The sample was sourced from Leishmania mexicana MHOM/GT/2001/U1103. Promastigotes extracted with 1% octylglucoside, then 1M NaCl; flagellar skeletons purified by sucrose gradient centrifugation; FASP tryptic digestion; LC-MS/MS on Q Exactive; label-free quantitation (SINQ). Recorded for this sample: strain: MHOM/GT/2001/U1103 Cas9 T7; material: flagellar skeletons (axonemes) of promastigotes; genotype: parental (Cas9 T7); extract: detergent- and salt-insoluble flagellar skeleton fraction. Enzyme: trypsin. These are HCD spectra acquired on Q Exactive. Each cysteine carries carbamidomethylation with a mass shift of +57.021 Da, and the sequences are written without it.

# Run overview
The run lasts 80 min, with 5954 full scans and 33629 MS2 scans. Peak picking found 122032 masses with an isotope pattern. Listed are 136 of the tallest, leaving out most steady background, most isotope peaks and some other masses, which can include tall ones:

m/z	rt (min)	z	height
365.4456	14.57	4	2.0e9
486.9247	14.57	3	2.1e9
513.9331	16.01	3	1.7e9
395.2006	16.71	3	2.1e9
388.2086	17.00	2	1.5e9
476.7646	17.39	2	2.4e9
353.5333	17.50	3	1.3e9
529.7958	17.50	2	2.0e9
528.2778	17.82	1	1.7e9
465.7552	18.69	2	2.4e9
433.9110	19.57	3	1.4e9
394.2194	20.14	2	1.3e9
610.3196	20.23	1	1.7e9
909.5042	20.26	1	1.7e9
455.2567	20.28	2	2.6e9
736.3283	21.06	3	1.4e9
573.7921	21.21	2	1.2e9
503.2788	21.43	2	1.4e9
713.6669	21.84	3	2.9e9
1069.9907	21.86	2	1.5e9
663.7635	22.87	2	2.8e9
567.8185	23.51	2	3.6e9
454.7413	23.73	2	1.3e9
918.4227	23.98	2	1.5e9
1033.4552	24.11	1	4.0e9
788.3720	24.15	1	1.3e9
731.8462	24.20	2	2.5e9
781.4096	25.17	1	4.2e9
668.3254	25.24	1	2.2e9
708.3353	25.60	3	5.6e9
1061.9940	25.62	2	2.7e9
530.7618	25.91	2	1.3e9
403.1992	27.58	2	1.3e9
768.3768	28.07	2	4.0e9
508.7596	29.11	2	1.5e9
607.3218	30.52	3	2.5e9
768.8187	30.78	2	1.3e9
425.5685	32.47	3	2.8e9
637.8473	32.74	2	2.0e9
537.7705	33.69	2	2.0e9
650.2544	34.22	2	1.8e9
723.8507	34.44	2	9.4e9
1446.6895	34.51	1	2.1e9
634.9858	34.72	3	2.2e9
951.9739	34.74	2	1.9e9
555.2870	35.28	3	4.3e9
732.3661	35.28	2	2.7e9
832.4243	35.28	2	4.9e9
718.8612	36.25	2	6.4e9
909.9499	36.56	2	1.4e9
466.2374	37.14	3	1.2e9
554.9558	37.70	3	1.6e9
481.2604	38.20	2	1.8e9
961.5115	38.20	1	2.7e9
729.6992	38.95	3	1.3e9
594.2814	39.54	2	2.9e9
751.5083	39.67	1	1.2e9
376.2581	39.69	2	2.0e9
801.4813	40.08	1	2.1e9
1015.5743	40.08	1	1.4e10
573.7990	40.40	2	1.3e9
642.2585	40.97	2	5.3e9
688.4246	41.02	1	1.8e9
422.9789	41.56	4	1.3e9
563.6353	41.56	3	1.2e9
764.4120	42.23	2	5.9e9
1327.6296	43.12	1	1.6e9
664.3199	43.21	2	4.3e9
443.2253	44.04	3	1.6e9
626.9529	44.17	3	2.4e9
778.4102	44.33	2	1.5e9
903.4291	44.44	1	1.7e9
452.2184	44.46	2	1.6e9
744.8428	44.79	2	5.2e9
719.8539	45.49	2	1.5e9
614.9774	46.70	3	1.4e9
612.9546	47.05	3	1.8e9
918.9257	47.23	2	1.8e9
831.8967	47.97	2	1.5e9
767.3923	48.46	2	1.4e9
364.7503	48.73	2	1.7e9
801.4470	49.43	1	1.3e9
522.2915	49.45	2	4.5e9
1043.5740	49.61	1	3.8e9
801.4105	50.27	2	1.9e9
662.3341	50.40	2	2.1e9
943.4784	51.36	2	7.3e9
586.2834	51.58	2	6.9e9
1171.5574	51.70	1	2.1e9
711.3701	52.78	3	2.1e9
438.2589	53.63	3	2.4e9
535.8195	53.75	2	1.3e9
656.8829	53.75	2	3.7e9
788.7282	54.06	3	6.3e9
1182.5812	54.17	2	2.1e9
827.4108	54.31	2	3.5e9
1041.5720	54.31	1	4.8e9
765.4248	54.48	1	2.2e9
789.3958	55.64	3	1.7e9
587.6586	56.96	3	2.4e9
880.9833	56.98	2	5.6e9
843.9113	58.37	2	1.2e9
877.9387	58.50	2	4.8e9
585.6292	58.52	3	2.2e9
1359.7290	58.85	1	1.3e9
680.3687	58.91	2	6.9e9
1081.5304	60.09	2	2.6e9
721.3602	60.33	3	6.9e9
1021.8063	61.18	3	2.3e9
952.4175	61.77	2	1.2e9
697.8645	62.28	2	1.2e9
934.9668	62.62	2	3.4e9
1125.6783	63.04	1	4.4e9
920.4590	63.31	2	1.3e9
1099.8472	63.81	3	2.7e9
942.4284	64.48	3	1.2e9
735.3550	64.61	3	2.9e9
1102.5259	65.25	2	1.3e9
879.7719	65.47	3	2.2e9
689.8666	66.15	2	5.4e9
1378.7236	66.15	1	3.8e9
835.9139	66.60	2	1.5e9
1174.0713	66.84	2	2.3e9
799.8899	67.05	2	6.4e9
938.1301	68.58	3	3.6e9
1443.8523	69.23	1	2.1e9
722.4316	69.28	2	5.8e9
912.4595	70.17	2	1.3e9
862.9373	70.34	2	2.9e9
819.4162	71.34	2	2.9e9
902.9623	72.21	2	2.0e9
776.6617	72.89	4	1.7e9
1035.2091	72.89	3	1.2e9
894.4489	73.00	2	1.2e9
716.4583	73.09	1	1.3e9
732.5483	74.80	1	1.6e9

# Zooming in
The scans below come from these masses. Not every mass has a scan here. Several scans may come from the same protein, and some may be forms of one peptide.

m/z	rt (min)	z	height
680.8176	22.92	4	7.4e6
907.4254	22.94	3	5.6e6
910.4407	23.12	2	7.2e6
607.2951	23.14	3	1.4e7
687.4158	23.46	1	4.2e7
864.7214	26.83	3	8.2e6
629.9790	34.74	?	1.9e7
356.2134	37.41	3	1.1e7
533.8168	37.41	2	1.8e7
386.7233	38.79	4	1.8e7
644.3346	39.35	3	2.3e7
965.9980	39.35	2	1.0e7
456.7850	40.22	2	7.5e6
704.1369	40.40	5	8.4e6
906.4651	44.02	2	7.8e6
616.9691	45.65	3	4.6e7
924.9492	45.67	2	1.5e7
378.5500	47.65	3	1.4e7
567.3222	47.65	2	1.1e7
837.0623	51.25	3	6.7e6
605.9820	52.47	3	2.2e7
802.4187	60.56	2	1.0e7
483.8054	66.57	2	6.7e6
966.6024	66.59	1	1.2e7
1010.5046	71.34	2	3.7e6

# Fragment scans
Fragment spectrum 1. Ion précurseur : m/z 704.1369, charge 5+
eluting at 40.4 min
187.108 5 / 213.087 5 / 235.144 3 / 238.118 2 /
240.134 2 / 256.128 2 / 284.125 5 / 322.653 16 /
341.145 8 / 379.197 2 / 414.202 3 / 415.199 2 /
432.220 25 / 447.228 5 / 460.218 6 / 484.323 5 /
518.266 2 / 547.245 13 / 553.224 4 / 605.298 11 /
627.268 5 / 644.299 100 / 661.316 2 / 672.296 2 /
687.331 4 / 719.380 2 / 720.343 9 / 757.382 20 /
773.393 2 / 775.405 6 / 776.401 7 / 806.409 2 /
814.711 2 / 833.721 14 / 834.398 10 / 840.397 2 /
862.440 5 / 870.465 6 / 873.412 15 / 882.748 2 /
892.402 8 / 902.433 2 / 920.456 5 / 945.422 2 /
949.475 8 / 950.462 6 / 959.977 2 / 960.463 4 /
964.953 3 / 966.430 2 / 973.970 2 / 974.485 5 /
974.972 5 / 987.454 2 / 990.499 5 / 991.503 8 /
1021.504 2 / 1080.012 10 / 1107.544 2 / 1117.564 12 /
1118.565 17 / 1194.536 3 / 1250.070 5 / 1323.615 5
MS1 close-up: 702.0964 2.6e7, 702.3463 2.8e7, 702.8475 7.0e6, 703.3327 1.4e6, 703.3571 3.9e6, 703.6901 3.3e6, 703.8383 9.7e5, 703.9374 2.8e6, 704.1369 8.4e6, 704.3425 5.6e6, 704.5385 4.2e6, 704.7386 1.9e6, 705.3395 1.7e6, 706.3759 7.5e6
Suggested sequence: VSADAKDEEVRQVGTHSHPDPADGFILPDQER via the M+1 peak 0.90
Source protein: Actin-like protein (LMXM_36_3310, E9ATB0)
Identified fragments:
187.108 5 b2 / 213.087 5 int PD / 235.144 3 ? / 238.118 2 ? /
240.134 2 b3-H2O / 256.128 2 ? / 284.125 5 int DPA / 322.653 16 y5++ /
341.145 8 int PDQ / 379.197 2 y6++ / 414.202 3 y3-H2O / 415.199 2 y3-NH3 /
432.220 25 y3 / 447.228 5 ? / 460.218 6 ? / 484.323 5 ? /
518.266 2 ? / 547.245 13 y4 / 553.224 4 int PDPADG / 605.298 11 ? /
627.268 5 y5-NH3 / 644.299 100 y5 / 661.316 2 ? / 672.296 2 ? /
687.331 4 b7 / 719.380 2 ? / 720.343 9 b20+++ / 757.382 20 y6 /
773.393 2 ? / 775.405 6 ? / 776.401 7 ? / 806.409 2 ? /
814.711 2 b23+++ / 833.721 14 b24+++ / 834.398 10 ? / 840.397 2 ? /
862.440 5 ? / 870.465 6 y7 / 873.412 15 ? / 882.748 2 b25+++ /
892.402 8 ? / 902.433 2 ? / 920.456 5 ? / 945.422 2 b9 /
949.475 8 ? / 950.462 6 ? / 959.977 2 ? / 960.463 4 ? /
964.953 3 b18-H2O++ / 966.430 2 ? / 973.970 2 b18++ / 974.485 5 ? /
974.972 5 ? / 987.454 2 ? / 990.499 5 b28+++ / 991.503 8 ? /
1021.504 2 ? / 1080.012 10 b20++ / 1107.544 2 ? / 1117.564 12 ? /
1118.565 17 ? / 1194.536 3 ? / 1250.070 5 b24++ / 1323.615 5 b25++

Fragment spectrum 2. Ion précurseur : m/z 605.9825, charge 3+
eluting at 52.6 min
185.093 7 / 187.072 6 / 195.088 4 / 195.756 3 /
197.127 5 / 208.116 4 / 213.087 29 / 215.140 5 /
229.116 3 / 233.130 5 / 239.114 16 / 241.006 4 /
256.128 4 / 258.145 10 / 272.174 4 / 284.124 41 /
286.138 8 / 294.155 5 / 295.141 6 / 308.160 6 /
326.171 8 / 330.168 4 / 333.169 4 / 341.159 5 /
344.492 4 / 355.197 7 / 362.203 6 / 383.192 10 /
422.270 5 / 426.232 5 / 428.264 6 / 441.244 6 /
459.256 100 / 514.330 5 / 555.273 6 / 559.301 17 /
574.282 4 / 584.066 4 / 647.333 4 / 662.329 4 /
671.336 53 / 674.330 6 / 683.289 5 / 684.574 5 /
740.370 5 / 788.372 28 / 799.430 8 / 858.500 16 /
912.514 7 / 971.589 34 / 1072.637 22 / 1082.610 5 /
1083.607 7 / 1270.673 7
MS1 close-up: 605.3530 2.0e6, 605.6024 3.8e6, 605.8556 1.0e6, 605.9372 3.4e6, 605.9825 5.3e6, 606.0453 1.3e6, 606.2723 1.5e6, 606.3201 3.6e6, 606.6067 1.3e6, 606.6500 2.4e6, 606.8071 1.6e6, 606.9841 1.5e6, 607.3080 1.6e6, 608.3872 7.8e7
Suggested sequence: unidentified

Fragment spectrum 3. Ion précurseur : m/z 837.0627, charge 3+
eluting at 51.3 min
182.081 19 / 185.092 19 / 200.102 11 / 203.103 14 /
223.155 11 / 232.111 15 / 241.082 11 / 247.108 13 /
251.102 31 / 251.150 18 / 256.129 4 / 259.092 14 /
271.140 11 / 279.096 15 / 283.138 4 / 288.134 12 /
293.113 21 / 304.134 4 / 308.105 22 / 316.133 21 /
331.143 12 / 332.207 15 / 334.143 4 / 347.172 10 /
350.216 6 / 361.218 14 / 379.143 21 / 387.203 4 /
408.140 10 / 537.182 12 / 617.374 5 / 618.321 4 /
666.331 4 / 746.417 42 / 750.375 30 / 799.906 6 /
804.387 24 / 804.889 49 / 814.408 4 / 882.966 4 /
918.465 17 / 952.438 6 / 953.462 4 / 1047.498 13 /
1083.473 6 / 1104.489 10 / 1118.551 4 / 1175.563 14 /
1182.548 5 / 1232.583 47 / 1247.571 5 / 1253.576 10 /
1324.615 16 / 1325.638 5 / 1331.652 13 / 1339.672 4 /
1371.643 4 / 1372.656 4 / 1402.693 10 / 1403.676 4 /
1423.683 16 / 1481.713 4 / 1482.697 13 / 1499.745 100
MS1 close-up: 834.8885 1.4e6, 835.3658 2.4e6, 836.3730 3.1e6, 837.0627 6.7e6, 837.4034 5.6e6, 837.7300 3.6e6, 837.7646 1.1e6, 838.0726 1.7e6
Suggested sequence: TTMAQAFCVPAVGGAEGDERNSLK 0.99
Source protein: Guanine nucleotide-binding protein-like 3 N-terminal domain-containing protein (LMXM_19_0240, E9ARX5)
Identified fragments:
182.081 19 ? / 185.092 19 b2-H2O / 200.102 11 int AQ / 203.103 14 b2 /
223.155 11 ? / 232.111 15 ? / 241.082 11 ? / 247.108 13 ? /
251.102 31 ? / 251.150 18 ? / 256.129 4 ? / 259.092 14 ? /
271.140 11 int AQA / 279.096 15 ? / 283.138 4 ? / 288.134 12 ? /
293.113 21 ? / 304.134 4 int TMA / 308.105 22 int FC / 316.133 21 b3-H2O /
331.143 12 int MAQ / 332.207 15 ? / 334.143 4 b3 / 347.172 10 int QAF /
350.216 6 ? / 361.218 14 ? / 379.143 21 int AFC / 387.203 4 ? /
408.140 10 ? / 537.182 12 ? / 617.374 5 y5 / 618.321 4 ? /
666.331 4 y13++ / 746.417 42 y6 / 750.375 30 y15++ / 799.906 6 y16++ /
804.387 24 ? / 804.889 49 ? / 814.408 4 ? / 882.966 4 ? /
918.465 17 y8 / 952.438 6 ? / 953.462 4 y18++ / 1047.498 13 y9 /
1083.473 6 ? / 1104.489 10 ? / 1118.551 4 y10 / 1175.563 14 y11 /
1182.548 5 ? / 1232.583 47 y12 / 1247.571 5 ? / 1253.576 10 ? /
1324.615 16 ? / 1325.638 5 ? / 1331.652 13 y13 / 1339.672 4 ? /
1371.643 4 ? / 1372.656 4 ? / 1402.693 10 y14 / 1403.676 4 ? /
1423.683 16 ? / 1481.713 4 ? / 1482.697 13 ? / 1499.745 100 y15

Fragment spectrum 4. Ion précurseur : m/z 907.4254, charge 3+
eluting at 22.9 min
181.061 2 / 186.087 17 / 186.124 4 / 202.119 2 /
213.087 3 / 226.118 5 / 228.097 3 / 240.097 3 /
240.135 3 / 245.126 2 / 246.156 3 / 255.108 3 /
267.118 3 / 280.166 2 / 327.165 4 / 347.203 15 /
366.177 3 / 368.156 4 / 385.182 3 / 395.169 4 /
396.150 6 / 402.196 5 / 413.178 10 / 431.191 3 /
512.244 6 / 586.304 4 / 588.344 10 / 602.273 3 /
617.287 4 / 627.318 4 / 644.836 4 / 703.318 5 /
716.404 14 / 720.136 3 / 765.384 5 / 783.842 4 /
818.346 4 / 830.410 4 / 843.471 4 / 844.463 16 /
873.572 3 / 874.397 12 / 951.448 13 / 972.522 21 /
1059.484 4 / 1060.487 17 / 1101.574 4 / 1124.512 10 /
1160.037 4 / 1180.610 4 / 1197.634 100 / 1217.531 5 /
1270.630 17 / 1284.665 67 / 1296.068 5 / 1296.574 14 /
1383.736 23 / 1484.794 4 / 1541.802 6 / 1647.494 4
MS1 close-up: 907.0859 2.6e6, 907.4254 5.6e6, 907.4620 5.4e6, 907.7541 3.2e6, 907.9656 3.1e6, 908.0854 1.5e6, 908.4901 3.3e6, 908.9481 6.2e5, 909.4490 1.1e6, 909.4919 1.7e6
Suggested sequence: KGTDAETDGGEENQPISVGACASNRR via the M+1 peak 0.90
Source protein: Guanine nucleotide-binding protein-like 3 N-terminal domain-containing protein (LMXM_19_0240, E9ARX5)
Identified fragments:
181.061 2 ? / 186.087 17 ? / 186.124 4 b2 / 202.119 2 ? /
213.087 3 ? / 226.118 5 ? / 228.097 3 ? / 240.097 3 ? /
240.135 3 ? / 245.126 2 ? / 246.156 3 ? / 255.108 3 ? /
267.118 3 ? / 280.166 2 ? / 327.165 4 ? / 347.203 15 ? /
366.177 3 ? / 368.156 4 ? / 385.182 3 ? / 395.169 4 ? /
396.150 6 ? / 402.196 5 b4 / 413.178 10 ? / 431.191 3 ? /
512.244 6 ? / 586.304 4 y5-NH3 / 588.344 10 ? / 602.273 3 b6 /
617.287 4 ? / 627.318 4 ? / 644.836 4 ? / 703.318 5 b7 /
716.404 14 ? / 720.136 3 ? / 765.384 5 y14++ / 783.842 4 ? /
818.346 4 b8 / 830.410 4 ? / 843.471 4 ? / 844.463 16 ? /
873.572 3 ? / 874.397 12 y8-NH3 / 951.448 13 y18++ / 972.522 21 ? /
1059.484 4 y20++ / 1060.487 17 y10-NH3 / 1101.574 4 ? / 1124.512 10 ? /
1160.037 4 ? / 1180.610 4 ? / 1197.634 100 ? / 1217.531 5 ? /
1270.630 17 y12-NH3 / 1284.665 67 ? / 1296.068 5 y25++ / 1296.574 14 y25++ M+1 /
1383.736 23 ? / 1484.794 4 ? / 1541.802 6 ? / 1647.494 4 ?

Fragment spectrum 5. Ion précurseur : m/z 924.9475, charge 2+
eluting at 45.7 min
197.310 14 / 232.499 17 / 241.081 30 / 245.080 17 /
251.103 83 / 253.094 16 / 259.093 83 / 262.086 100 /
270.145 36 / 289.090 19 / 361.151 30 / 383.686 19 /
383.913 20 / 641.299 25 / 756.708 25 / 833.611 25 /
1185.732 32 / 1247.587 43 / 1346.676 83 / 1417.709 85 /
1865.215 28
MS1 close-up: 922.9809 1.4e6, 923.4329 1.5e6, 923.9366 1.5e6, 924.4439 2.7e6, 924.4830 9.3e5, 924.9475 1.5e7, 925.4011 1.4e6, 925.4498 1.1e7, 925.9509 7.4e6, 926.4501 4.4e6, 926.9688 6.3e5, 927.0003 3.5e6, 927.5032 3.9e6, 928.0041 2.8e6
Suggested sequence: TCVAAVDEGYTLAHSVR 0.90
Source protein: Actin-like protein (LMXM_36_3310, E9ATB0)
Identified fragments:
197.310 14 ? / 232.499 17 ? / 241.081 30 ? / 245.080 17 ? /
251.103 83 ? / 253.094 16 ? / 259.093 83 ? / 262.086 100 b2 /
270.145 36 ? / 289.090 19 ? / 361.151 30 b3 / 383.686 19 ? /
383.913 20 ? / 641.299 25 ? / 756.708 25 ? / 833.611 25 ? /
1185.732 32 ? / 1247.587 43 y11 / 1346.676 83 y12 / 1417.709 85 y13 /
1865.215 28 ?

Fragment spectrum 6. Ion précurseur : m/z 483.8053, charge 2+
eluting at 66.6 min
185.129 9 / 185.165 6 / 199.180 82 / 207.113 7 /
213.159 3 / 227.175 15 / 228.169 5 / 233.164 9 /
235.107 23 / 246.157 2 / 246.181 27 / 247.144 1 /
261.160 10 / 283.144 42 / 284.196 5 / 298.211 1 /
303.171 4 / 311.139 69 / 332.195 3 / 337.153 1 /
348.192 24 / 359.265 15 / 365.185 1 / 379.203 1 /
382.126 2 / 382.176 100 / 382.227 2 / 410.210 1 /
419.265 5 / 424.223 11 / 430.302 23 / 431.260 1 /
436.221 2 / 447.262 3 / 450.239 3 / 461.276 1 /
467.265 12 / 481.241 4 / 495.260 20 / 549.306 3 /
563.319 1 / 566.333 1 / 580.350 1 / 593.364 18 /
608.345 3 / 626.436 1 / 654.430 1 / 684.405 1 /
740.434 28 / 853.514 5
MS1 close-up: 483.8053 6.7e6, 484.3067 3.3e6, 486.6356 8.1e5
Suggested sequence: LLFYALVK 0.99
Source protein: Actin-like protein (LMXM_36_3310, E9ATB0)
Identified fragments:
185.129 9 ? / 185.165 6 ? / 199.180 82 a2 / 207.113 7 ? /
213.159 3 ? / 227.175 15 b2 / 228.169 5 y2-H2O / 233.164 9 ? /
235.107 23 ? / 246.157 2 ? / 246.181 27 y2 / 247.144 1 ? /
261.160 10 ? / 283.144 42 ? / 284.196 5 int ALV / 298.211 1 ? /
303.171 4 ? / 311.139 69 ? / 332.195 3 ? / 337.153 1 ? /
348.192 24 int YAL / 359.265 15 y3 / 365.185 1 ? / 379.203 1 ? /
382.126 2 ? / 382.176 100 int FYA / 382.227 2 ? / 410.210 1 ? /
419.265 5 ? / 424.223 11 int LFY / 430.302 23 y4 / 431.260 1 ? /
436.221 2 ? / 447.262 3 int YALV / 450.239 3 ? / 461.276 1 ? /
467.265 12 ? / 481.241 4 ? / 495.260 20 int LFYA / 549.306 3 ? /
563.319 1 ? / 566.333 1 ? / 580.350 1 a5 / 593.364 18 y5 /
608.345 3 b5 / 626.436 1 ? / 654.430 1 ? / 684.405 1 ? /
740.434 28 y6 / 853.514 5 y7

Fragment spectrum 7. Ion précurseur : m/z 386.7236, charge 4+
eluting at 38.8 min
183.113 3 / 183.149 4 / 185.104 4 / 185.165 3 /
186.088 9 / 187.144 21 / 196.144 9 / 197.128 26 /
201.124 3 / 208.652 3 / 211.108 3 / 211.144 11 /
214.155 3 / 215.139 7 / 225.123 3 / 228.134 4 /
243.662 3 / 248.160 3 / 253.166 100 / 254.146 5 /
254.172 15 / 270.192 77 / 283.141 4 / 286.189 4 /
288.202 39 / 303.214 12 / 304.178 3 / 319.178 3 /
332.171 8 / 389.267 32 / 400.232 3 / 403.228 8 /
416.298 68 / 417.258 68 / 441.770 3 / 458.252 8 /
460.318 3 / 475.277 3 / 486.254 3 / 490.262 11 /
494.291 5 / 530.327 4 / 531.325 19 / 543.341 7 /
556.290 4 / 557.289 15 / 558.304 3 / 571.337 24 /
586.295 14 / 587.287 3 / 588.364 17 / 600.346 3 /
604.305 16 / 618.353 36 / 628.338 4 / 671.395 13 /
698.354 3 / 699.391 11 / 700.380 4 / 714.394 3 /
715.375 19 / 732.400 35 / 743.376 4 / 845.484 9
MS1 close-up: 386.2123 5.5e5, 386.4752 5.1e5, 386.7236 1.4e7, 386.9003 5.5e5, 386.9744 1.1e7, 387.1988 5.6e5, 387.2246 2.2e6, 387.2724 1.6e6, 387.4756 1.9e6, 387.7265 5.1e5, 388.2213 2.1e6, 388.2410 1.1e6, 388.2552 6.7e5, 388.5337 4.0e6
Suggested sequence: not identified

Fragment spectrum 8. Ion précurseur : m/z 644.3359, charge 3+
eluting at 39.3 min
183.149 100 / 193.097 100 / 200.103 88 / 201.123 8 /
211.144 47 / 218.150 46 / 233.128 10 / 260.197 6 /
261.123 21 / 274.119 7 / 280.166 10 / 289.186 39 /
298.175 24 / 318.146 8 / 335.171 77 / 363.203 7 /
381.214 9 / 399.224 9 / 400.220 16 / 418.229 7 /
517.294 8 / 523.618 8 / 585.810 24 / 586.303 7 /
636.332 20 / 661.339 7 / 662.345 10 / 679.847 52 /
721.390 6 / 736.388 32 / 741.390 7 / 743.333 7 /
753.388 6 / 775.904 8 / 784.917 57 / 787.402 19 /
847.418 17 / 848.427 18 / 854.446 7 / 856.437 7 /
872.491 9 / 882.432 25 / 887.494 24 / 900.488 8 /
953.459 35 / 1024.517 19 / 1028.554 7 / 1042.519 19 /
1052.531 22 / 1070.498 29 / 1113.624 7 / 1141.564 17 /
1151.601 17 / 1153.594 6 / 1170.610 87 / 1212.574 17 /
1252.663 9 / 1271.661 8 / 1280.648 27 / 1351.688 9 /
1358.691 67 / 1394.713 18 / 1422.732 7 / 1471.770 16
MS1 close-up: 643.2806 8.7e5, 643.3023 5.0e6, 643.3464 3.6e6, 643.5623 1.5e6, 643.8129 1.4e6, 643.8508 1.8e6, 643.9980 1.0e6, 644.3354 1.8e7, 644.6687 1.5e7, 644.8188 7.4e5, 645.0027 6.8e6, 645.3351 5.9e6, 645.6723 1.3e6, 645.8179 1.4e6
Suggested sequence: AAGYPLSTPADRDVVEAAK 0.99
Source protein: Actin-like protein (LMXM_36_3310, E9ATB0)
Identified fragments:
183.149 100 int PL-CO / 193.097 100 ? / 200.103 88 b3 / 201.123 8 y2-NH3 /
211.144 47 int PL / 218.150 46 y2 / 233.128 10 int YP-CO / 260.197 6 ? /
261.123 21 int YP / 274.119 7 ? / 280.166 10 int PLS-H2O / 289.186 39 y3 /
298.175 24 int PLS / 318.146 8 int GYP / 335.171 77 ? / 363.203 7 ? /
381.214 9 ? / 399.224 9 int PLST / 400.220 16 y4-H2O / 418.229 7 y4 /
517.294 8 y5 / 523.618 8 ? / 585.810 24 y11++ / 586.303 7 ? /
636.332 20 y12++ / 661.339 7 ? / 662.345 10 ? / 679.847 52 y13++ /
721.390 6 ? / 736.388 32 y14++ / 741.390 7 ? / 743.333 7 ? /
753.388 6 ? / 775.904 8 y15-H2O++ / 784.917 57 y15++ / 787.402 19 ? /
847.418 17 ? / 848.427 18 b17-H2O++ / 854.446 7 ? / 856.437 7 ? /
872.491 9 ? / 882.432 25 ? / 887.494 24 y8 / 900.488 8 ? /
953.459 35 ? / 1024.517 19 ? / 1028.554 7 ? / 1042.519 19 ? /
1052.531 22 ? / 1070.498 29 ? / 1113.624 7 ? / 1141.564 17 ? /
1151.601 17 ? / 1153.594 6 y11-NH3 / 1170.610 87 y11 / 1212.574 17 ? /
1252.663 9 ? / 1271.661 8 y12 / 1280.648 27 ? / 1351.688 9 ? /
1358.691 67 y13 / 1394.713 18 ? / 1422.732 7 ? / 1471.770 16 y14

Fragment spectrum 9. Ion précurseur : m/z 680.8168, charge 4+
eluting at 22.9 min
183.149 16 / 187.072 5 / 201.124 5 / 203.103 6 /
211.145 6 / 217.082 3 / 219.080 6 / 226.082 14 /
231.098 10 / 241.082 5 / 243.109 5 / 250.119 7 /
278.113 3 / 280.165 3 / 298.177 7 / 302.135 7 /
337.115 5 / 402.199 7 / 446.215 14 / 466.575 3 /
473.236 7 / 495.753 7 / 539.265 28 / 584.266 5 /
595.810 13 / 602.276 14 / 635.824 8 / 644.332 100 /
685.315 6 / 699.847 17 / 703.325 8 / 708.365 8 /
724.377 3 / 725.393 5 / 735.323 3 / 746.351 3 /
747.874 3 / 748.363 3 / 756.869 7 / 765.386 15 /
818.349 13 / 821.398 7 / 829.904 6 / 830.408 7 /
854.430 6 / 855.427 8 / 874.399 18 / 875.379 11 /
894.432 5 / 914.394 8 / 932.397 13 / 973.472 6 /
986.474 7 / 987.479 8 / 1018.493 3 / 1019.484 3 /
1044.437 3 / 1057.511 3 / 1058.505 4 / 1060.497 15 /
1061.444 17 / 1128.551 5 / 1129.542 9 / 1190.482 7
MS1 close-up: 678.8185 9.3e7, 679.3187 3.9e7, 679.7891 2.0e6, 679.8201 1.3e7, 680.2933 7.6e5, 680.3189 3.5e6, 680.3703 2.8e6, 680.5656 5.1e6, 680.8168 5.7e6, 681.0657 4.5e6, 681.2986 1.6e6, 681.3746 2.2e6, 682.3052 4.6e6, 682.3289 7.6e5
Suggested sequence: KGTDAETDGGEENQPISVGACASNRR via the M+1 peak 0.99
Source protein: Guanine nucleotide-binding protein-like 3 N-terminal domain-containing protein (LMXM_19_0240, E9ARX5)
Identified fragments:
183.149 16 int PI-CO / 187.072 5 int DA / 201.124 5 int IS / 203.103 6 int ET-CO /
211.145 6 int PI / 217.082 3 int TD / 219.080 6 ? / 226.082 14 ? /
231.098 10 int ET / 241.082 5 ? / 243.109 5 int NQ / 250.119 7 ? /
278.113 3 ? / 280.165 3 int PIS-H2O / 298.177 7 int PIS / 302.135 7 int AET /
337.115 5 ? / 402.199 7 b4 / 446.215 14 y8++ / 466.575 3 ? /
473.236 7 b5 / 495.753 7 y9++ / 539.265 28 y10++ / 584.266 5 b6-H2O /
595.810 13 y11++ / 602.276 14 b6 / 635.824 8 y12-NH3++ / 644.332 100 y12++ /
685.315 6 b7-H2O / 699.847 17 y13-NH3++ / 703.325 8 b7 / 708.365 8 y13++ /
724.377 3 ? / 725.393 5 ? / 735.323 3 ? / 746.351 3 y6-NH3 /
747.874 3 ? / 748.363 3 ? / 756.869 7 y14-NH3++ / 765.386 15 y14++ /
818.349 13 b8 / 821.398 7 y15-NH3++ / 829.904 6 y15++ / 830.408 7 y15++ M+1 /
854.430 6 ? / 855.427 8 ? / 874.399 18 y8-NH3 / 875.379 11 b9 /
894.432 5 y16++ / 914.394 8 b10-H2O / 932.397 13 b10 / 973.472 6 y9-NH3 /
986.474 7 ? / 987.479 8 ? / 1018.493 3 ? / 1019.484 3 ? /
1044.437 3 ? / 1057.511 3 ? / 1058.505 4 ? / 1060.497 15 y10-NH3 /
1061.444 17 b11 / 1128.551 5 ? / 1129.542 9 ? / 1190.482 7 b12

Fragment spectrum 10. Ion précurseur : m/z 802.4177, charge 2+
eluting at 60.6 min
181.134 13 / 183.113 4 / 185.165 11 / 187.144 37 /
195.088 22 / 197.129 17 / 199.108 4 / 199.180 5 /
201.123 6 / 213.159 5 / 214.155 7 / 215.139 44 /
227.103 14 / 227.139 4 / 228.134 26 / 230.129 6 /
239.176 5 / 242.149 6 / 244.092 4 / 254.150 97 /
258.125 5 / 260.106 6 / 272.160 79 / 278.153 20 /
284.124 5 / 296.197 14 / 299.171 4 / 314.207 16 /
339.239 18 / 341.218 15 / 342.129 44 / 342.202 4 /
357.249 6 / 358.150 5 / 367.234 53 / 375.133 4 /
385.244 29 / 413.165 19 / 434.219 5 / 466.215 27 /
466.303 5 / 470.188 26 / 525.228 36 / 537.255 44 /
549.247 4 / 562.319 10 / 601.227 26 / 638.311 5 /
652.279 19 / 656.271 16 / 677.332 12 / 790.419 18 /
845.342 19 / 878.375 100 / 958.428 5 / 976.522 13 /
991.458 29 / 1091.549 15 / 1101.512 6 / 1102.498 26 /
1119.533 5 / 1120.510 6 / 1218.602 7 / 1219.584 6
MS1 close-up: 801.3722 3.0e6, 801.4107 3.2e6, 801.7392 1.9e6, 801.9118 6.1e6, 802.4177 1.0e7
Suggested sequence: AVTLVQLPEDAGMMK via the M+1 peak 0.99
Source protein: Guanine nucleotide-binding protein-like 3 N-terminal domain-containing protein (LMXM_19_0240, E9ARX5)
Identified fragments:
181.134 13 ? / 183.113 4 int VT-H2O / 185.165 11 int LV-CO / 187.144 37 int TL-CO /
195.088 22 ? / 197.129 17 int TL-H2O / 199.108 4 int PE-CO / 199.180 5 ? /
201.123 6 int VT / 213.159 5 int LV / 214.155 7 int QL-CO / 215.139 44 int TL /
227.103 14 int PE / 227.139 4 ? / 228.134 26 int VQ / 230.129 6 ? /
239.176 5 ? / 242.149 6 int QL / 244.092 4 int DAG / 254.150 97 b3-H2O /
258.125 5 ? / 260.106 6 int AGM / 272.160 79 b3 / 278.153 20 y2 /
284.124 5 ? / 296.197 14 int VTL-H2O / 299.171 4 ? / 314.207 16 int VTL /
339.239 18 ? / 341.218 15 int LVQ / 342.129 44 int PED / 342.202 4 ? /
357.249 6 a4 / 358.150 5 ? / 367.234 53 b4-H2O / 375.133 4 int DAGM /
385.244 29 b4 / 413.165 19 int PEDA / 434.219 5 ? / 466.215 27 y4 /
466.303 5 b5-H2O / 470.188 26 int PEDAG / 525.228 36 ? / 537.255 44 y5 /
549.247 4 ? / 562.319 10 ? / 601.227 26 int PEDAGM / 638.311 5 ? /
652.279 19 y6 / 656.271 16 ? / 677.332 12 ? / 790.419 18 ? /
845.342 19 ? / 878.375 100 y8 / 958.428 5 ? / 976.522 13 ? /
991.458 29 y9 / 1091.549 15 ? / 1101.512 6 y10-H2O / 1102.498 26 y10-NH3 /
1119.533 5 ? / 1120.510 6 ? / 1218.602 7 ? / 1219.584 6 ?

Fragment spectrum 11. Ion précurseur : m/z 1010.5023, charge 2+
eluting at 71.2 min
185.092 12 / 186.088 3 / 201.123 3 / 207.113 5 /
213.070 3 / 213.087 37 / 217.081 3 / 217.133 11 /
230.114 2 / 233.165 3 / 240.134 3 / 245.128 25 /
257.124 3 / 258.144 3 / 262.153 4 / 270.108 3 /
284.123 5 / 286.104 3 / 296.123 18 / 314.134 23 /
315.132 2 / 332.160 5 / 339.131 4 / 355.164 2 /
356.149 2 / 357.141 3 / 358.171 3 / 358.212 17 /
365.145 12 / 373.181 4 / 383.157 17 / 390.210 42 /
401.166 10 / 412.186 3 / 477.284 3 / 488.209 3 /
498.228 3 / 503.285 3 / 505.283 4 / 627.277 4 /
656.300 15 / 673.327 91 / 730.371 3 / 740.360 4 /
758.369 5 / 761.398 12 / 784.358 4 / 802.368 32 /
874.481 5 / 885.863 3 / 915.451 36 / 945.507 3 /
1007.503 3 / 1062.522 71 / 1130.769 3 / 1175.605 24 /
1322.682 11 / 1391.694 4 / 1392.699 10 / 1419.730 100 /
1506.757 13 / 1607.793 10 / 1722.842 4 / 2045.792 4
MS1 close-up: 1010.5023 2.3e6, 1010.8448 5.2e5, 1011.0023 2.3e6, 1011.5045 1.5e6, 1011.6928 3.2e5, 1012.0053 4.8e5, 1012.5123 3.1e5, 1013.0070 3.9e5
Suggested sequence: VTPDTSPFLFLEPADQSR 0.99
Source protein: Actin-like protein (LMXM_36_3310, E9ATB0)
Identified fragments:
185.092 12 int SP / 186.088 3 ? / 201.123 3 b2 / 207.113 5 ? /
213.070 3 ? / 213.087 37 int PD / 217.081 3 int DT / 217.133 11 int PF-CO /
230.114 2 ? / 233.165 3 ? / 240.134 3 ? / 245.128 25 int PF /
257.124 3 ? / 258.144 3 ? / 262.153 4 y2 / 270.108 3 ? /
284.123 5 int PAD / 286.104 3 ? / 296.123 18 int TPD-H2O / 314.134 23 int TPD /
315.132 2 int ADQ / 332.160 5 int SPF / 339.131 4 ? / 355.164 2 ? /
356.149 2 ? / 357.141 3 ? / 358.171 3 ? / 358.212 17 int PFL /
365.145 12 ? / 373.181 4 y3-NH3 / 383.157 17 ? / 390.210 42 y3 /
401.166 10 int PDTS / 412.186 3 int PADQ / 477.284 3 ? / 488.209 3 y4-NH3 /
498.228 3 ? / 503.285 3 int LFLE / 505.283 4 int PFLF / 627.277 4 ? /
656.300 15 y6-NH3 / 673.327 91 y6 / 730.371 3 ? / 740.360 4 ? /
758.369 5 ? / 761.398 12 ? / 784.358 4 y7-H2O / 802.368 32 y7 /
874.481 5 ? / 885.863 3 ? / 915.451 36 y8 / 945.507 3 ? /
1007.503 3 ? / 1062.522 71 y9 / 1130.769 3 ? / 1175.605 24 y10 /
1322.682 11 y11 / 1391.694 4 ? / 1392.699 10 ? / 1419.730 100 y12 /
1506.757 13 y13 / 1607.793 10 y14 / 1722.842 4 y15 / 2045.792 4 ?

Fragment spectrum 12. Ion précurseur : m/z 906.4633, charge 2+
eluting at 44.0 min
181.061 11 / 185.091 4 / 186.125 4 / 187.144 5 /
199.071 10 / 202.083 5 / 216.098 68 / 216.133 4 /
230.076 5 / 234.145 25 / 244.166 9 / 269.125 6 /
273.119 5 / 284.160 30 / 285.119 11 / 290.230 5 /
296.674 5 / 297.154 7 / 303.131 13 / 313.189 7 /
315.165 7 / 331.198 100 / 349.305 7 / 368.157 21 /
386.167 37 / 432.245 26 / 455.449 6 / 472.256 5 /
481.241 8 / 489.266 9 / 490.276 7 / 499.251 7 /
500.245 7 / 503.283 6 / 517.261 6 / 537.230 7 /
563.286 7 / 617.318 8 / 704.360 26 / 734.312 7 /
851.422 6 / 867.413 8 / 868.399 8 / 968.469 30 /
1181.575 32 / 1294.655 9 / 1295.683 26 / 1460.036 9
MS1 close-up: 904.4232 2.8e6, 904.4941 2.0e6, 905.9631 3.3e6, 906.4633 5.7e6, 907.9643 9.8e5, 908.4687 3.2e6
Suggested sequence: SQSTLLNVTYSNATPSK via the M+1 peak 0.99
Source protein: Guanine nucleotide-binding protein-like 3 N-terminal domain-containing protein (LMXM_19_0240, E9ARX5)
Identified fragments:
181.061 11 ? / 185.091 4 int PS / 186.125 4 ? / 187.144 5 ? /
199.071 10 b2-NH3 / 202.083 5 int SN / 216.098 68 b2 / 216.133 4 y2-H2O /
230.076 5 ? / 234.145 25 y2 / 244.166 9 ? / 269.125 6 ? /
273.119 5 int SNA / 284.160 30 ? / 285.119 11 b3-H2O / 290.230 5 ? /
296.674 5 ? / 297.154 7 int NVT-H2O / 303.131 13 b3 / 313.189 7 y3-H2O /
315.165 7 int NVT / 331.198 100 y3 / 349.305 7 ? / 368.157 21 ? /
386.167 37 b4-H2O / 432.245 26 y4 / 455.449 6 ? / 472.256 5 ? /
481.241 8 ? / 489.266 9 a5 / 490.276 7 ? / 499.251 7 b5-H2O /
500.245 7 ? / 503.283 6 y5 / 517.261 6 b5 / 537.230 7 ? /
563.286 7 ? / 617.318 8 ? / 704.360 26 y7 / 734.312 7 ? /
851.422 6 ? / 867.413 8 y8 / 868.399 8 ? / 968.469 30 y9 /
1181.575 32 y11 / 1294.655 9 y12 / 1295.683 26 ? / 1460.036 9 ?

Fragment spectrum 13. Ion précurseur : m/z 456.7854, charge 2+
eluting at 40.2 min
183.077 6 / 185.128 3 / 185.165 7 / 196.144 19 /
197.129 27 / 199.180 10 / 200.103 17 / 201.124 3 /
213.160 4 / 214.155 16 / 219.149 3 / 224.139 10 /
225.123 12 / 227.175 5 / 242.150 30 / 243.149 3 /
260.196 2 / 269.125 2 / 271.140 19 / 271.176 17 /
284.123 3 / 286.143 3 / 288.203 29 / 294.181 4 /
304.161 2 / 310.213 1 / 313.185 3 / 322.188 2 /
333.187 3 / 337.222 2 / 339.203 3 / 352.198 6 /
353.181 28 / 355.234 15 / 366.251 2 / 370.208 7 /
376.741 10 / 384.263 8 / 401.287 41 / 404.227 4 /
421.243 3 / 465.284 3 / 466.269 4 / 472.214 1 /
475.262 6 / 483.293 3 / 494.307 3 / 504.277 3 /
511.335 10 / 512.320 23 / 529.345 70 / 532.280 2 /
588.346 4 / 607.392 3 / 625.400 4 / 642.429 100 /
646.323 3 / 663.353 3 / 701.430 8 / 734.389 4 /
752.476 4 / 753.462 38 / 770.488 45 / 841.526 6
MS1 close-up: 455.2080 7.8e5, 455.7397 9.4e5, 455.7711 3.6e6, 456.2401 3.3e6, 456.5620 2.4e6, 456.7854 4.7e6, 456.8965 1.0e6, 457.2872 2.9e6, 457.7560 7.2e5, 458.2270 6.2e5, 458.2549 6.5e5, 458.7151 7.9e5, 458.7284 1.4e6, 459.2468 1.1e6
Suggested sequence: AAQLQLIR 0.99
Source protein: Guanine nucleotide-binding protein-like 3 N-terminal domain-containing protein (LMXM_19_0240, E9ARX5)
Identified fragments:
183.077 6 ? / 185.128 3 ? / 185.165 7 ? / 196.144 19 ? /
197.129 27 ? / 199.180 10 int LI-CO / 200.103 17 int AQ / 201.124 3 ? /
213.160 4 ? / 214.155 16 int QL-CO / 219.149 3 ? / 224.139 10 ? /
225.123 12 ? / 227.175 5 int LI / 242.150 30 int QL / 243.149 3 ? /
260.196 2 ? / 269.125 2 ? / 271.140 19 b3 / 271.176 17 y2-NH3 /
284.123 3 ? / 286.143 3 ? / 288.203 29 y2 / 294.181 4 ? /
304.161 2 ? / 310.213 1 ? / 313.185 3 int AQL / 322.188 2 ? /
333.187 3 ? / 337.222 2 ? / 339.203 3 ? / 352.198 6 ? /
353.181 28 ? / 355.234 15 int LQL / 366.251 2 ? / 370.208 7 int QLQ /
376.741 10 ? / 384.263 8 y3-NH3 / 401.287 41 y3 / 404.227 4 ? /
421.243 3 ? / 465.284 3 ? / 466.269 4 ? / 472.214 1 ? /
475.262 6 ? / 483.293 3 int QLQL / 494.307 3 ? / 504.277 3 ? /
511.335 10 y4-H2O / 512.320 23 y4-NH3 / 529.345 70 y4 / 532.280 2 ? /
588.346 4 ? / 607.392 3 ? / 625.400 4 y5-NH3 / 642.429 100 y5 /
646.323 3 ? / 663.353 3 ? / 701.430 8 ? / 734.389 4 ? /
752.476 4 ? / 753.462 38 y6-NH3 / 770.488 45 y6 / 841.526 6 y7

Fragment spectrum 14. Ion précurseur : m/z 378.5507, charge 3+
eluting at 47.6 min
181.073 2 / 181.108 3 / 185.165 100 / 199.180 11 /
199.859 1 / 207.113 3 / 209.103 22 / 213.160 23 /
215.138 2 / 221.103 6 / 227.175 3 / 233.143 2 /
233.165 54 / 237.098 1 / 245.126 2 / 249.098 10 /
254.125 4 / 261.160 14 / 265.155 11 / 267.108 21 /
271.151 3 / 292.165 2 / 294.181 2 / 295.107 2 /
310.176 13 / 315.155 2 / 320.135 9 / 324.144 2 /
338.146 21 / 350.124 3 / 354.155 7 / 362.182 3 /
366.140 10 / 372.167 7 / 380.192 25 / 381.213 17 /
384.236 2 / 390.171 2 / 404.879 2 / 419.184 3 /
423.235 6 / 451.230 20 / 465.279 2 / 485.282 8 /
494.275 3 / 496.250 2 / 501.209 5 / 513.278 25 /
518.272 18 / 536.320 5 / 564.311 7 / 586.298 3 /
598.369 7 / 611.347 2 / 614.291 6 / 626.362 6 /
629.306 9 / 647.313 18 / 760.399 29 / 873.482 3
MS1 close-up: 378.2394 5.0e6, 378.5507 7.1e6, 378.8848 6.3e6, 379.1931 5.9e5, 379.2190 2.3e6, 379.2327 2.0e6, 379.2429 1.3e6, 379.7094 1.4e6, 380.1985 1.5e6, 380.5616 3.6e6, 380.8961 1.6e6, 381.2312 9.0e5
Suggested sequence: IFLLEHAYK 0.99
Source protein: Actin-like protein (LMXM_36_3310, E9ATB0)
Identified fragments:
181.073 2 ? / 181.108 3 ? / 185.165 100 ? / 199.180 11 ? /
199.859 1 ? / 207.113 3 ? / 209.103 22 ? / 213.160 23 ? /
215.138 2 ? / 221.103 6 ? / 227.175 3 ? / 233.143 2 ? /
233.165 54 a2 / 237.098 1 ? / 245.126 2 ? / 249.098 10 ? /
254.125 4 ? / 261.160 14 b2 / 265.155 11 ? / 267.108 21 ? /
271.151 3 ? / 292.165 2 y2-H2O / 294.181 2 ? / 295.107 2 ? /
310.176 13 y2 / 315.155 2 y5-H2O++ / 320.135 9 int EHA-H2O / 324.144 2 ? /
338.146 21 int EHA / 350.124 3 ? / 354.155 7 ? / 362.182 3 int LEH-H2O /
366.140 10 ? / 372.167 7 int HAY / 380.192 25 int LEH / 381.213 17 y3 /
384.236 2 ? / 390.171 2 ? / 404.879 2 ? / 419.184 3 ? /
423.235 6 ? / 451.230 20 int LEHA / 465.279 2 ? / 485.282 8 ? /
494.275 3 ? / 496.250 2 ? / 501.209 5 int EHAY / 513.278 25 ? /
518.272 18 y4 / 536.320 5 ? / 564.311 7 ? / 586.298 3 ? /
598.369 7 ? / 611.347 2 ? / 614.291 6 ? / 626.362 6 ? /
629.306 9 y5-H2O / 647.313 18 y5 / 760.399 29 y6 / 873.482 3 y7

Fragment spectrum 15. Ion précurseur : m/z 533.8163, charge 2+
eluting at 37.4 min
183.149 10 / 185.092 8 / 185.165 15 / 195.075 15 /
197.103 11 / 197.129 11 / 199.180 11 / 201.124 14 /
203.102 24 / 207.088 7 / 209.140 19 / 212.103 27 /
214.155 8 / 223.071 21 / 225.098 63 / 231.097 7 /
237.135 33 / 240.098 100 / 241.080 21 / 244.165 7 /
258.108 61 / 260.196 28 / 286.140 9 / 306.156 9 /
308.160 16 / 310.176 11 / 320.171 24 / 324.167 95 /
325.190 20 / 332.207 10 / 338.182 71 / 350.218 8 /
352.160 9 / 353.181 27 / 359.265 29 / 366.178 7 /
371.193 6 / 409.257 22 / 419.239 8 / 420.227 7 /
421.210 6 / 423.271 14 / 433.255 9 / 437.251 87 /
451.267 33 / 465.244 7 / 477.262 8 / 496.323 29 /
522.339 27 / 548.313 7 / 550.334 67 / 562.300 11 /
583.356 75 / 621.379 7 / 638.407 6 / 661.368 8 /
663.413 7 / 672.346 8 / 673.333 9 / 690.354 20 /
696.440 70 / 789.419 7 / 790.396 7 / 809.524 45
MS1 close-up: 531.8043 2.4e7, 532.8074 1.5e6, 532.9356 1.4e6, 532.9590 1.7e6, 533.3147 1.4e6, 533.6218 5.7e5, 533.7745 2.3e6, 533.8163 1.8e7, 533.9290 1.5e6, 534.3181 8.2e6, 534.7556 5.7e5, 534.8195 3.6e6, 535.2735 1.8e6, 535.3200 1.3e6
Suggested sequence: EQILSHVLK 0.99
Source protein: Guanine nucleotide-binding protein-like 3 N-terminal domain-containing protein (LMXM_19_0240, E9ARX5)
Identified fragments:
183.149 10 ? / 185.092 8 ? / 185.165 15 ? / 195.075 15 ? /
197.103 11 ? / 197.129 11 ? / 199.180 11 ? / 201.124 14 ? /
203.102 24 ? / 207.088 7 ? / 209.140 19 ? / 212.103 27 ? /
214.155 8 ? / 223.071 21 ? / 225.098 63 ? / 231.097 7 ? /
237.135 33 ? / 240.098 100 b2-H2O / 241.080 21 b2-NH3 / 244.165 7 ? /
258.108 61 b2 / 260.196 28 y2 / 286.140 9 ? / 306.156 9 int SHV-H2O /
308.160 16 ? / 310.176 11 ? / 320.171 24 int LSH-H2O / 324.167 95 int SHV /
325.190 20 ? / 332.207 10 ? / 338.182 71 int LSH / 350.218 8 int HVL /
352.160 9 ? / 353.181 27 b3-H2O / 359.265 29 y3 / 366.178 7 ? /
371.193 6 b3 / 409.257 22 ? / 419.239 8 ? / 420.227 7 ? /
421.210 6 ? / 423.271 14 ? / 433.255 9 ? / 437.251 87 int LSHV /
451.267 33 int ILSH / 465.244 7 ? / 477.262 8 ? / 496.323 29 y4 /
522.339 27 ? / 548.313 7 ? / 550.334 67 ? / 562.300 11 ? /
583.356 75 y5 / 621.379 7 ? / 638.407 6 ? / 661.368 8 ? /
663.413 7 ? / 672.346 8 ? / 673.333 9 ? / 690.354 20 b6-H2O /
696.440 70 y6 / 789.419 7 b7-H2O / 790.396 7 ? / 809.524 45 y7

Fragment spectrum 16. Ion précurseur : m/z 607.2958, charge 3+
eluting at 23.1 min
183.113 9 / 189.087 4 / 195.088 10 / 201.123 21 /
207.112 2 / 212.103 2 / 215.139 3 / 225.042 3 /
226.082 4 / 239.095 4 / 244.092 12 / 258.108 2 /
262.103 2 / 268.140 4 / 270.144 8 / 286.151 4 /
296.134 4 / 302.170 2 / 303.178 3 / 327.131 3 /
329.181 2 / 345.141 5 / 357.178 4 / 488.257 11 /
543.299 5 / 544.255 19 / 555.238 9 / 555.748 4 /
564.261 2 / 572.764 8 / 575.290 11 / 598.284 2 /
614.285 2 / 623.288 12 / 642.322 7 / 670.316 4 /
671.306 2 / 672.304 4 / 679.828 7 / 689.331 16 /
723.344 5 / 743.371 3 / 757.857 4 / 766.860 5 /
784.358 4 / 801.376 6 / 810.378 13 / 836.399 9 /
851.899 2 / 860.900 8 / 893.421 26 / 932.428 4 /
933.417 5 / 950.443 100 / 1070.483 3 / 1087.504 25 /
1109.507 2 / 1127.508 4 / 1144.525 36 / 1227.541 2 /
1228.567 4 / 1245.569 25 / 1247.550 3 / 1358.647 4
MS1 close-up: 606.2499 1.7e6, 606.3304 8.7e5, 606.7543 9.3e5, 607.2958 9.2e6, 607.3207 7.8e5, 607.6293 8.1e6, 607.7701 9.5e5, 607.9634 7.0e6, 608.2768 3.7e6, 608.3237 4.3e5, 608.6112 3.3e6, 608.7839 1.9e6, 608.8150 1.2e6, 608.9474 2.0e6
Suggested sequence: VTSSSLTGHGGFNSGQQR 0.99
Source protein: Guanine nucleotide-binding protein-like 3 N-terminal domain-containing protein (LMXM_19_0240, E9ARX5)
Identified fragments:
183.113 9 b2-H2O / 189.087 4 int TS / 195.088 10 int GH / 201.123 21 b2 /
207.112 2 ? / 212.103 2 ? / 215.139 3 int LT / 225.042 3 ? /
226.082 4 ? / 239.095 4 ? / 244.092 12 int SSS-H2O / 258.108 2 ? /
262.103 2 int SSS / 268.140 4 ? / 270.144 8 b3-H2O / 286.151 4 y2-NH3 /
296.134 4 int TGH / 302.170 2 int SLT / 303.178 3 y2 / 327.131 3 ? /
329.181 2 ? / 345.141 5 ? / 357.178 4 b4-H2O / 488.257 11 y4 /
543.299 5 ? / 544.255 19 y10++ / 555.238 9 ? / 555.748 4 ? /
564.261 2 ? / 572.764 8 y11++ / 575.290 11 y5 / 598.284 2 ? /
614.285 2 b13-H2O++ / 623.288 12 b13++ / 642.322 7 ? / 670.316 4 ? /
671.306 2 ? / 672.304 4 y6-NH3 / 679.828 7 y13++ / 689.331 16 y6 /
723.344 5 y14++ / 743.371 3 ? / 757.857 4 y15-H2O++ / 766.860 5 y15++ /
784.358 4 ? / 801.376 6 y16-H2O++ / 810.378 13 y16++ / 836.399 9 y7 /
851.899 2 y17-H2O++ / 860.900 8 y17++ / 893.421 26 y8 / 932.428 4 y9-H2O /
933.417 5 y9-NH3 / 950.443 100 y9 / 1070.483 3 y10-NH3 / 1087.504 25 y10 /
1109.507 2 ? / 1127.508 4 y11-NH3 / 1144.525 36 y11 / 1227.541 2 ? /
1228.567 4 b13-NH3 / 1245.569 25 b13 / 1247.550 3 ? / 1358.647 4 y13

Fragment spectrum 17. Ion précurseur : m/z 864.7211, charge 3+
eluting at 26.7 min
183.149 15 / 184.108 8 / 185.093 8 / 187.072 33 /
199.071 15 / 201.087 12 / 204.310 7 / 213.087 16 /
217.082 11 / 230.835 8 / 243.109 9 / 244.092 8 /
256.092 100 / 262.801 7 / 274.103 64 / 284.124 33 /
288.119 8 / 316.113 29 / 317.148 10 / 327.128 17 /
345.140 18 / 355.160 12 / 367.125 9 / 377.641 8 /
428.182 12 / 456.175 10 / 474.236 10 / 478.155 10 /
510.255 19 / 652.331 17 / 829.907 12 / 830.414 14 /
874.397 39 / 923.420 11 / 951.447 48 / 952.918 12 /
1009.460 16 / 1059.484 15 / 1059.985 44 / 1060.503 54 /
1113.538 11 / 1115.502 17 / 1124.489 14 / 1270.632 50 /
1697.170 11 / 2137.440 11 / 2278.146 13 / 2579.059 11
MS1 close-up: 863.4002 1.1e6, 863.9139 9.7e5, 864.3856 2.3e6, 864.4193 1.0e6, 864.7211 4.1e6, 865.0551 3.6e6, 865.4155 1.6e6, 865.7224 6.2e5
Suggested sequence: GTDAETDGGEENQPISVGACASNRR via the M+1 peak 0.60
Source protein: Guanine nucleotide-binding protein-like 3 N-terminal domain-containing protein (LMXM_19_0240, E9ARX5), if the peptide is right
Identified fragments:
183.149 15 ? / 184.108 8 ? / 185.093 8 ? / 187.072 33 int DA /
199.071 15 int TD-H2O / 201.087 12 int AE / 204.310 7 ? / 213.087 16 ? /
217.082 11 int TD / 230.835 8 ? / 243.109 9 int NQ / 244.092 8 int EN /
256.092 100 b3-H2O / 262.801 7 ? / 274.103 64 b3 / 284.124 33 ? /
288.119 8 int TDA / 316.113 29 int DAE / 317.148 10 a4 / 327.128 17 b4-H2O /
345.140 18 b4 / 355.160 12 ? / 367.125 9 ? / 377.641 8 ? /
428.182 12 ? / 456.175 10 b5-H2O / 474.236 10 ? / 478.155 10 ? /
510.255 19 ? / 652.331 17 ? / 829.907 12 y15++ / 830.414 14 y15++ M+1 /
874.397 39 y8-NH3 / 923.420 11 ? / 951.447 48 y18++ / 952.918 12 ? /
1009.460 16 ? / 1059.484 15 y20++ / 1059.985 44 y20++ M+1 / 1060.503 54 y10-NH3 /
1113.538 11 ? / 1115.502 17 y21-NH3++ / 1124.489 14 ? / 1270.632 50 y12-NH3 /
1697.170 11 ? / 2137.440 11 ? / 2278.146 13 ? / 2579.059 11 ?

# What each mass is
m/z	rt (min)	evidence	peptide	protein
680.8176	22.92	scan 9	KGTDAETDGGEENQPISVGACASNRR via the M+1 peak	Guanine nucleotide-binding protein-like 3 N-terminal domain-containing protein (E9ARX5)
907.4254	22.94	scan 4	KGTDAETDGGEENQPISVGACASNRR via the M+1 peak	Guanine nucleotide-binding protein-like 3 N-terminal domain-containing protein (E9ARX5)
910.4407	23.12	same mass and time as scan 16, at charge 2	VTSSSLTGHGGFNSGQQR	Guanine nucleotide-binding protein-like 3 N-terminal domain-containing protein (E9ARX5)
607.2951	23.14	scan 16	VTSSSLTGHGGFNSGQQR	Guanine nucleotide-binding protein-like 3 N-terminal domain-containing protein (E9ARX5)
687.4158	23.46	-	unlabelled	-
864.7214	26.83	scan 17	GTDAETDGGEENQPISVGACASNRR via the M+1 peak (uncertain)	Guanine nucleotide-binding protein-like 3 N-terminal domain-containing protein (E9ARX5), if the peptide is right
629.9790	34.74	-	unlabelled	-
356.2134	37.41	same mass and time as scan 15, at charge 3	EQILSHVLK	Guanine nucleotide-binding protein-like 3 N-terminal domain-containing protein (E9ARX5)
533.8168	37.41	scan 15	EQILSHVLK	Guanine nucleotide-binding protein-like 3 N-terminal domain-containing protein (E9ARX5)
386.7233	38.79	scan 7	unlabelled	-
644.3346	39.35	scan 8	AAGYPLSTPADRDVVEAAK	Actin-like protein (E9ATB0)
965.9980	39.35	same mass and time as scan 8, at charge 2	AAGYPLSTPADRDVVEAAK	Actin-like protein (E9ATB0)
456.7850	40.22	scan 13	AAQLQLIR	Guanine nucleotide-binding protein-like 3 N-terminal domain-containing protein (E9ARX5)
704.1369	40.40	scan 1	VSADAKDEEVRQVGTHSHPDPADGFILPDQER via the M+1 peak	Actin-like protein (E9ATB0)
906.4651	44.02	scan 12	SQSTLLNVTYSNATPSK via the M+1 peak	Guanine nucleotide-binding protein-like 3 N-terminal domain-containing protein (E9ARX5)
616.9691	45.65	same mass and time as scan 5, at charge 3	TCVAAVDEGYTLAHSVR	Actin-like protein (E9ATB0)
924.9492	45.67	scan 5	TCVAAVDEGYTLAHSVR	Actin-like protein (E9ATB0)
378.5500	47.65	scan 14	IFLLEHAYK	Actin-like protein (E9ATB0)
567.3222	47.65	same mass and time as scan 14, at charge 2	IFLLEHAYK	Actin-like protein (E9ATB0)
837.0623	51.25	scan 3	TTMAQAFCVPAVGGAEGDERNSLK	Guanine nucleotide-binding protein-like 3 N-terminal domain-containing protein (E9ARX5)
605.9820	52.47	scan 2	unlabelled	-
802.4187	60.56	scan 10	AVTLVQLPEDAGMMK via the M+1 peak	Guanine nucleotide-binding protein-like 3 N-terminal domain-containing protein (E9ARX5)
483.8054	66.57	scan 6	LLFYALVK	Actin-like protein (E9ATB0)
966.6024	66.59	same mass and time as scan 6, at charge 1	LLFYALVK	Actin-like protein (E9ATB0)
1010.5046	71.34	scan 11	VTPDTSPFLFLEPADQSR	Actin-like protein (E9ATB0)

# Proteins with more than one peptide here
- Scans 1, 5, 6, 8, 11 and 14: 6 peptides of Actin-like protein (LMXM_36_3310, E9ATB0). These scans cover residues 90-97, 101-118, 165-181, 200-218 and 224-264 of its 407 residues.
- Scans 3, 4, 9, 10, 12, 13, 15 and 16: 7 peptides of Guanine nucleotide-binding protein-like 3 N-terminal domain-containing protein (LMXM_19_0240, E9ARX5). These scans cover residues 69-77, 93-118, 319-326, 347-361, 400-423 and 458-492 of its 671 residues. Scan 17 may belong here too.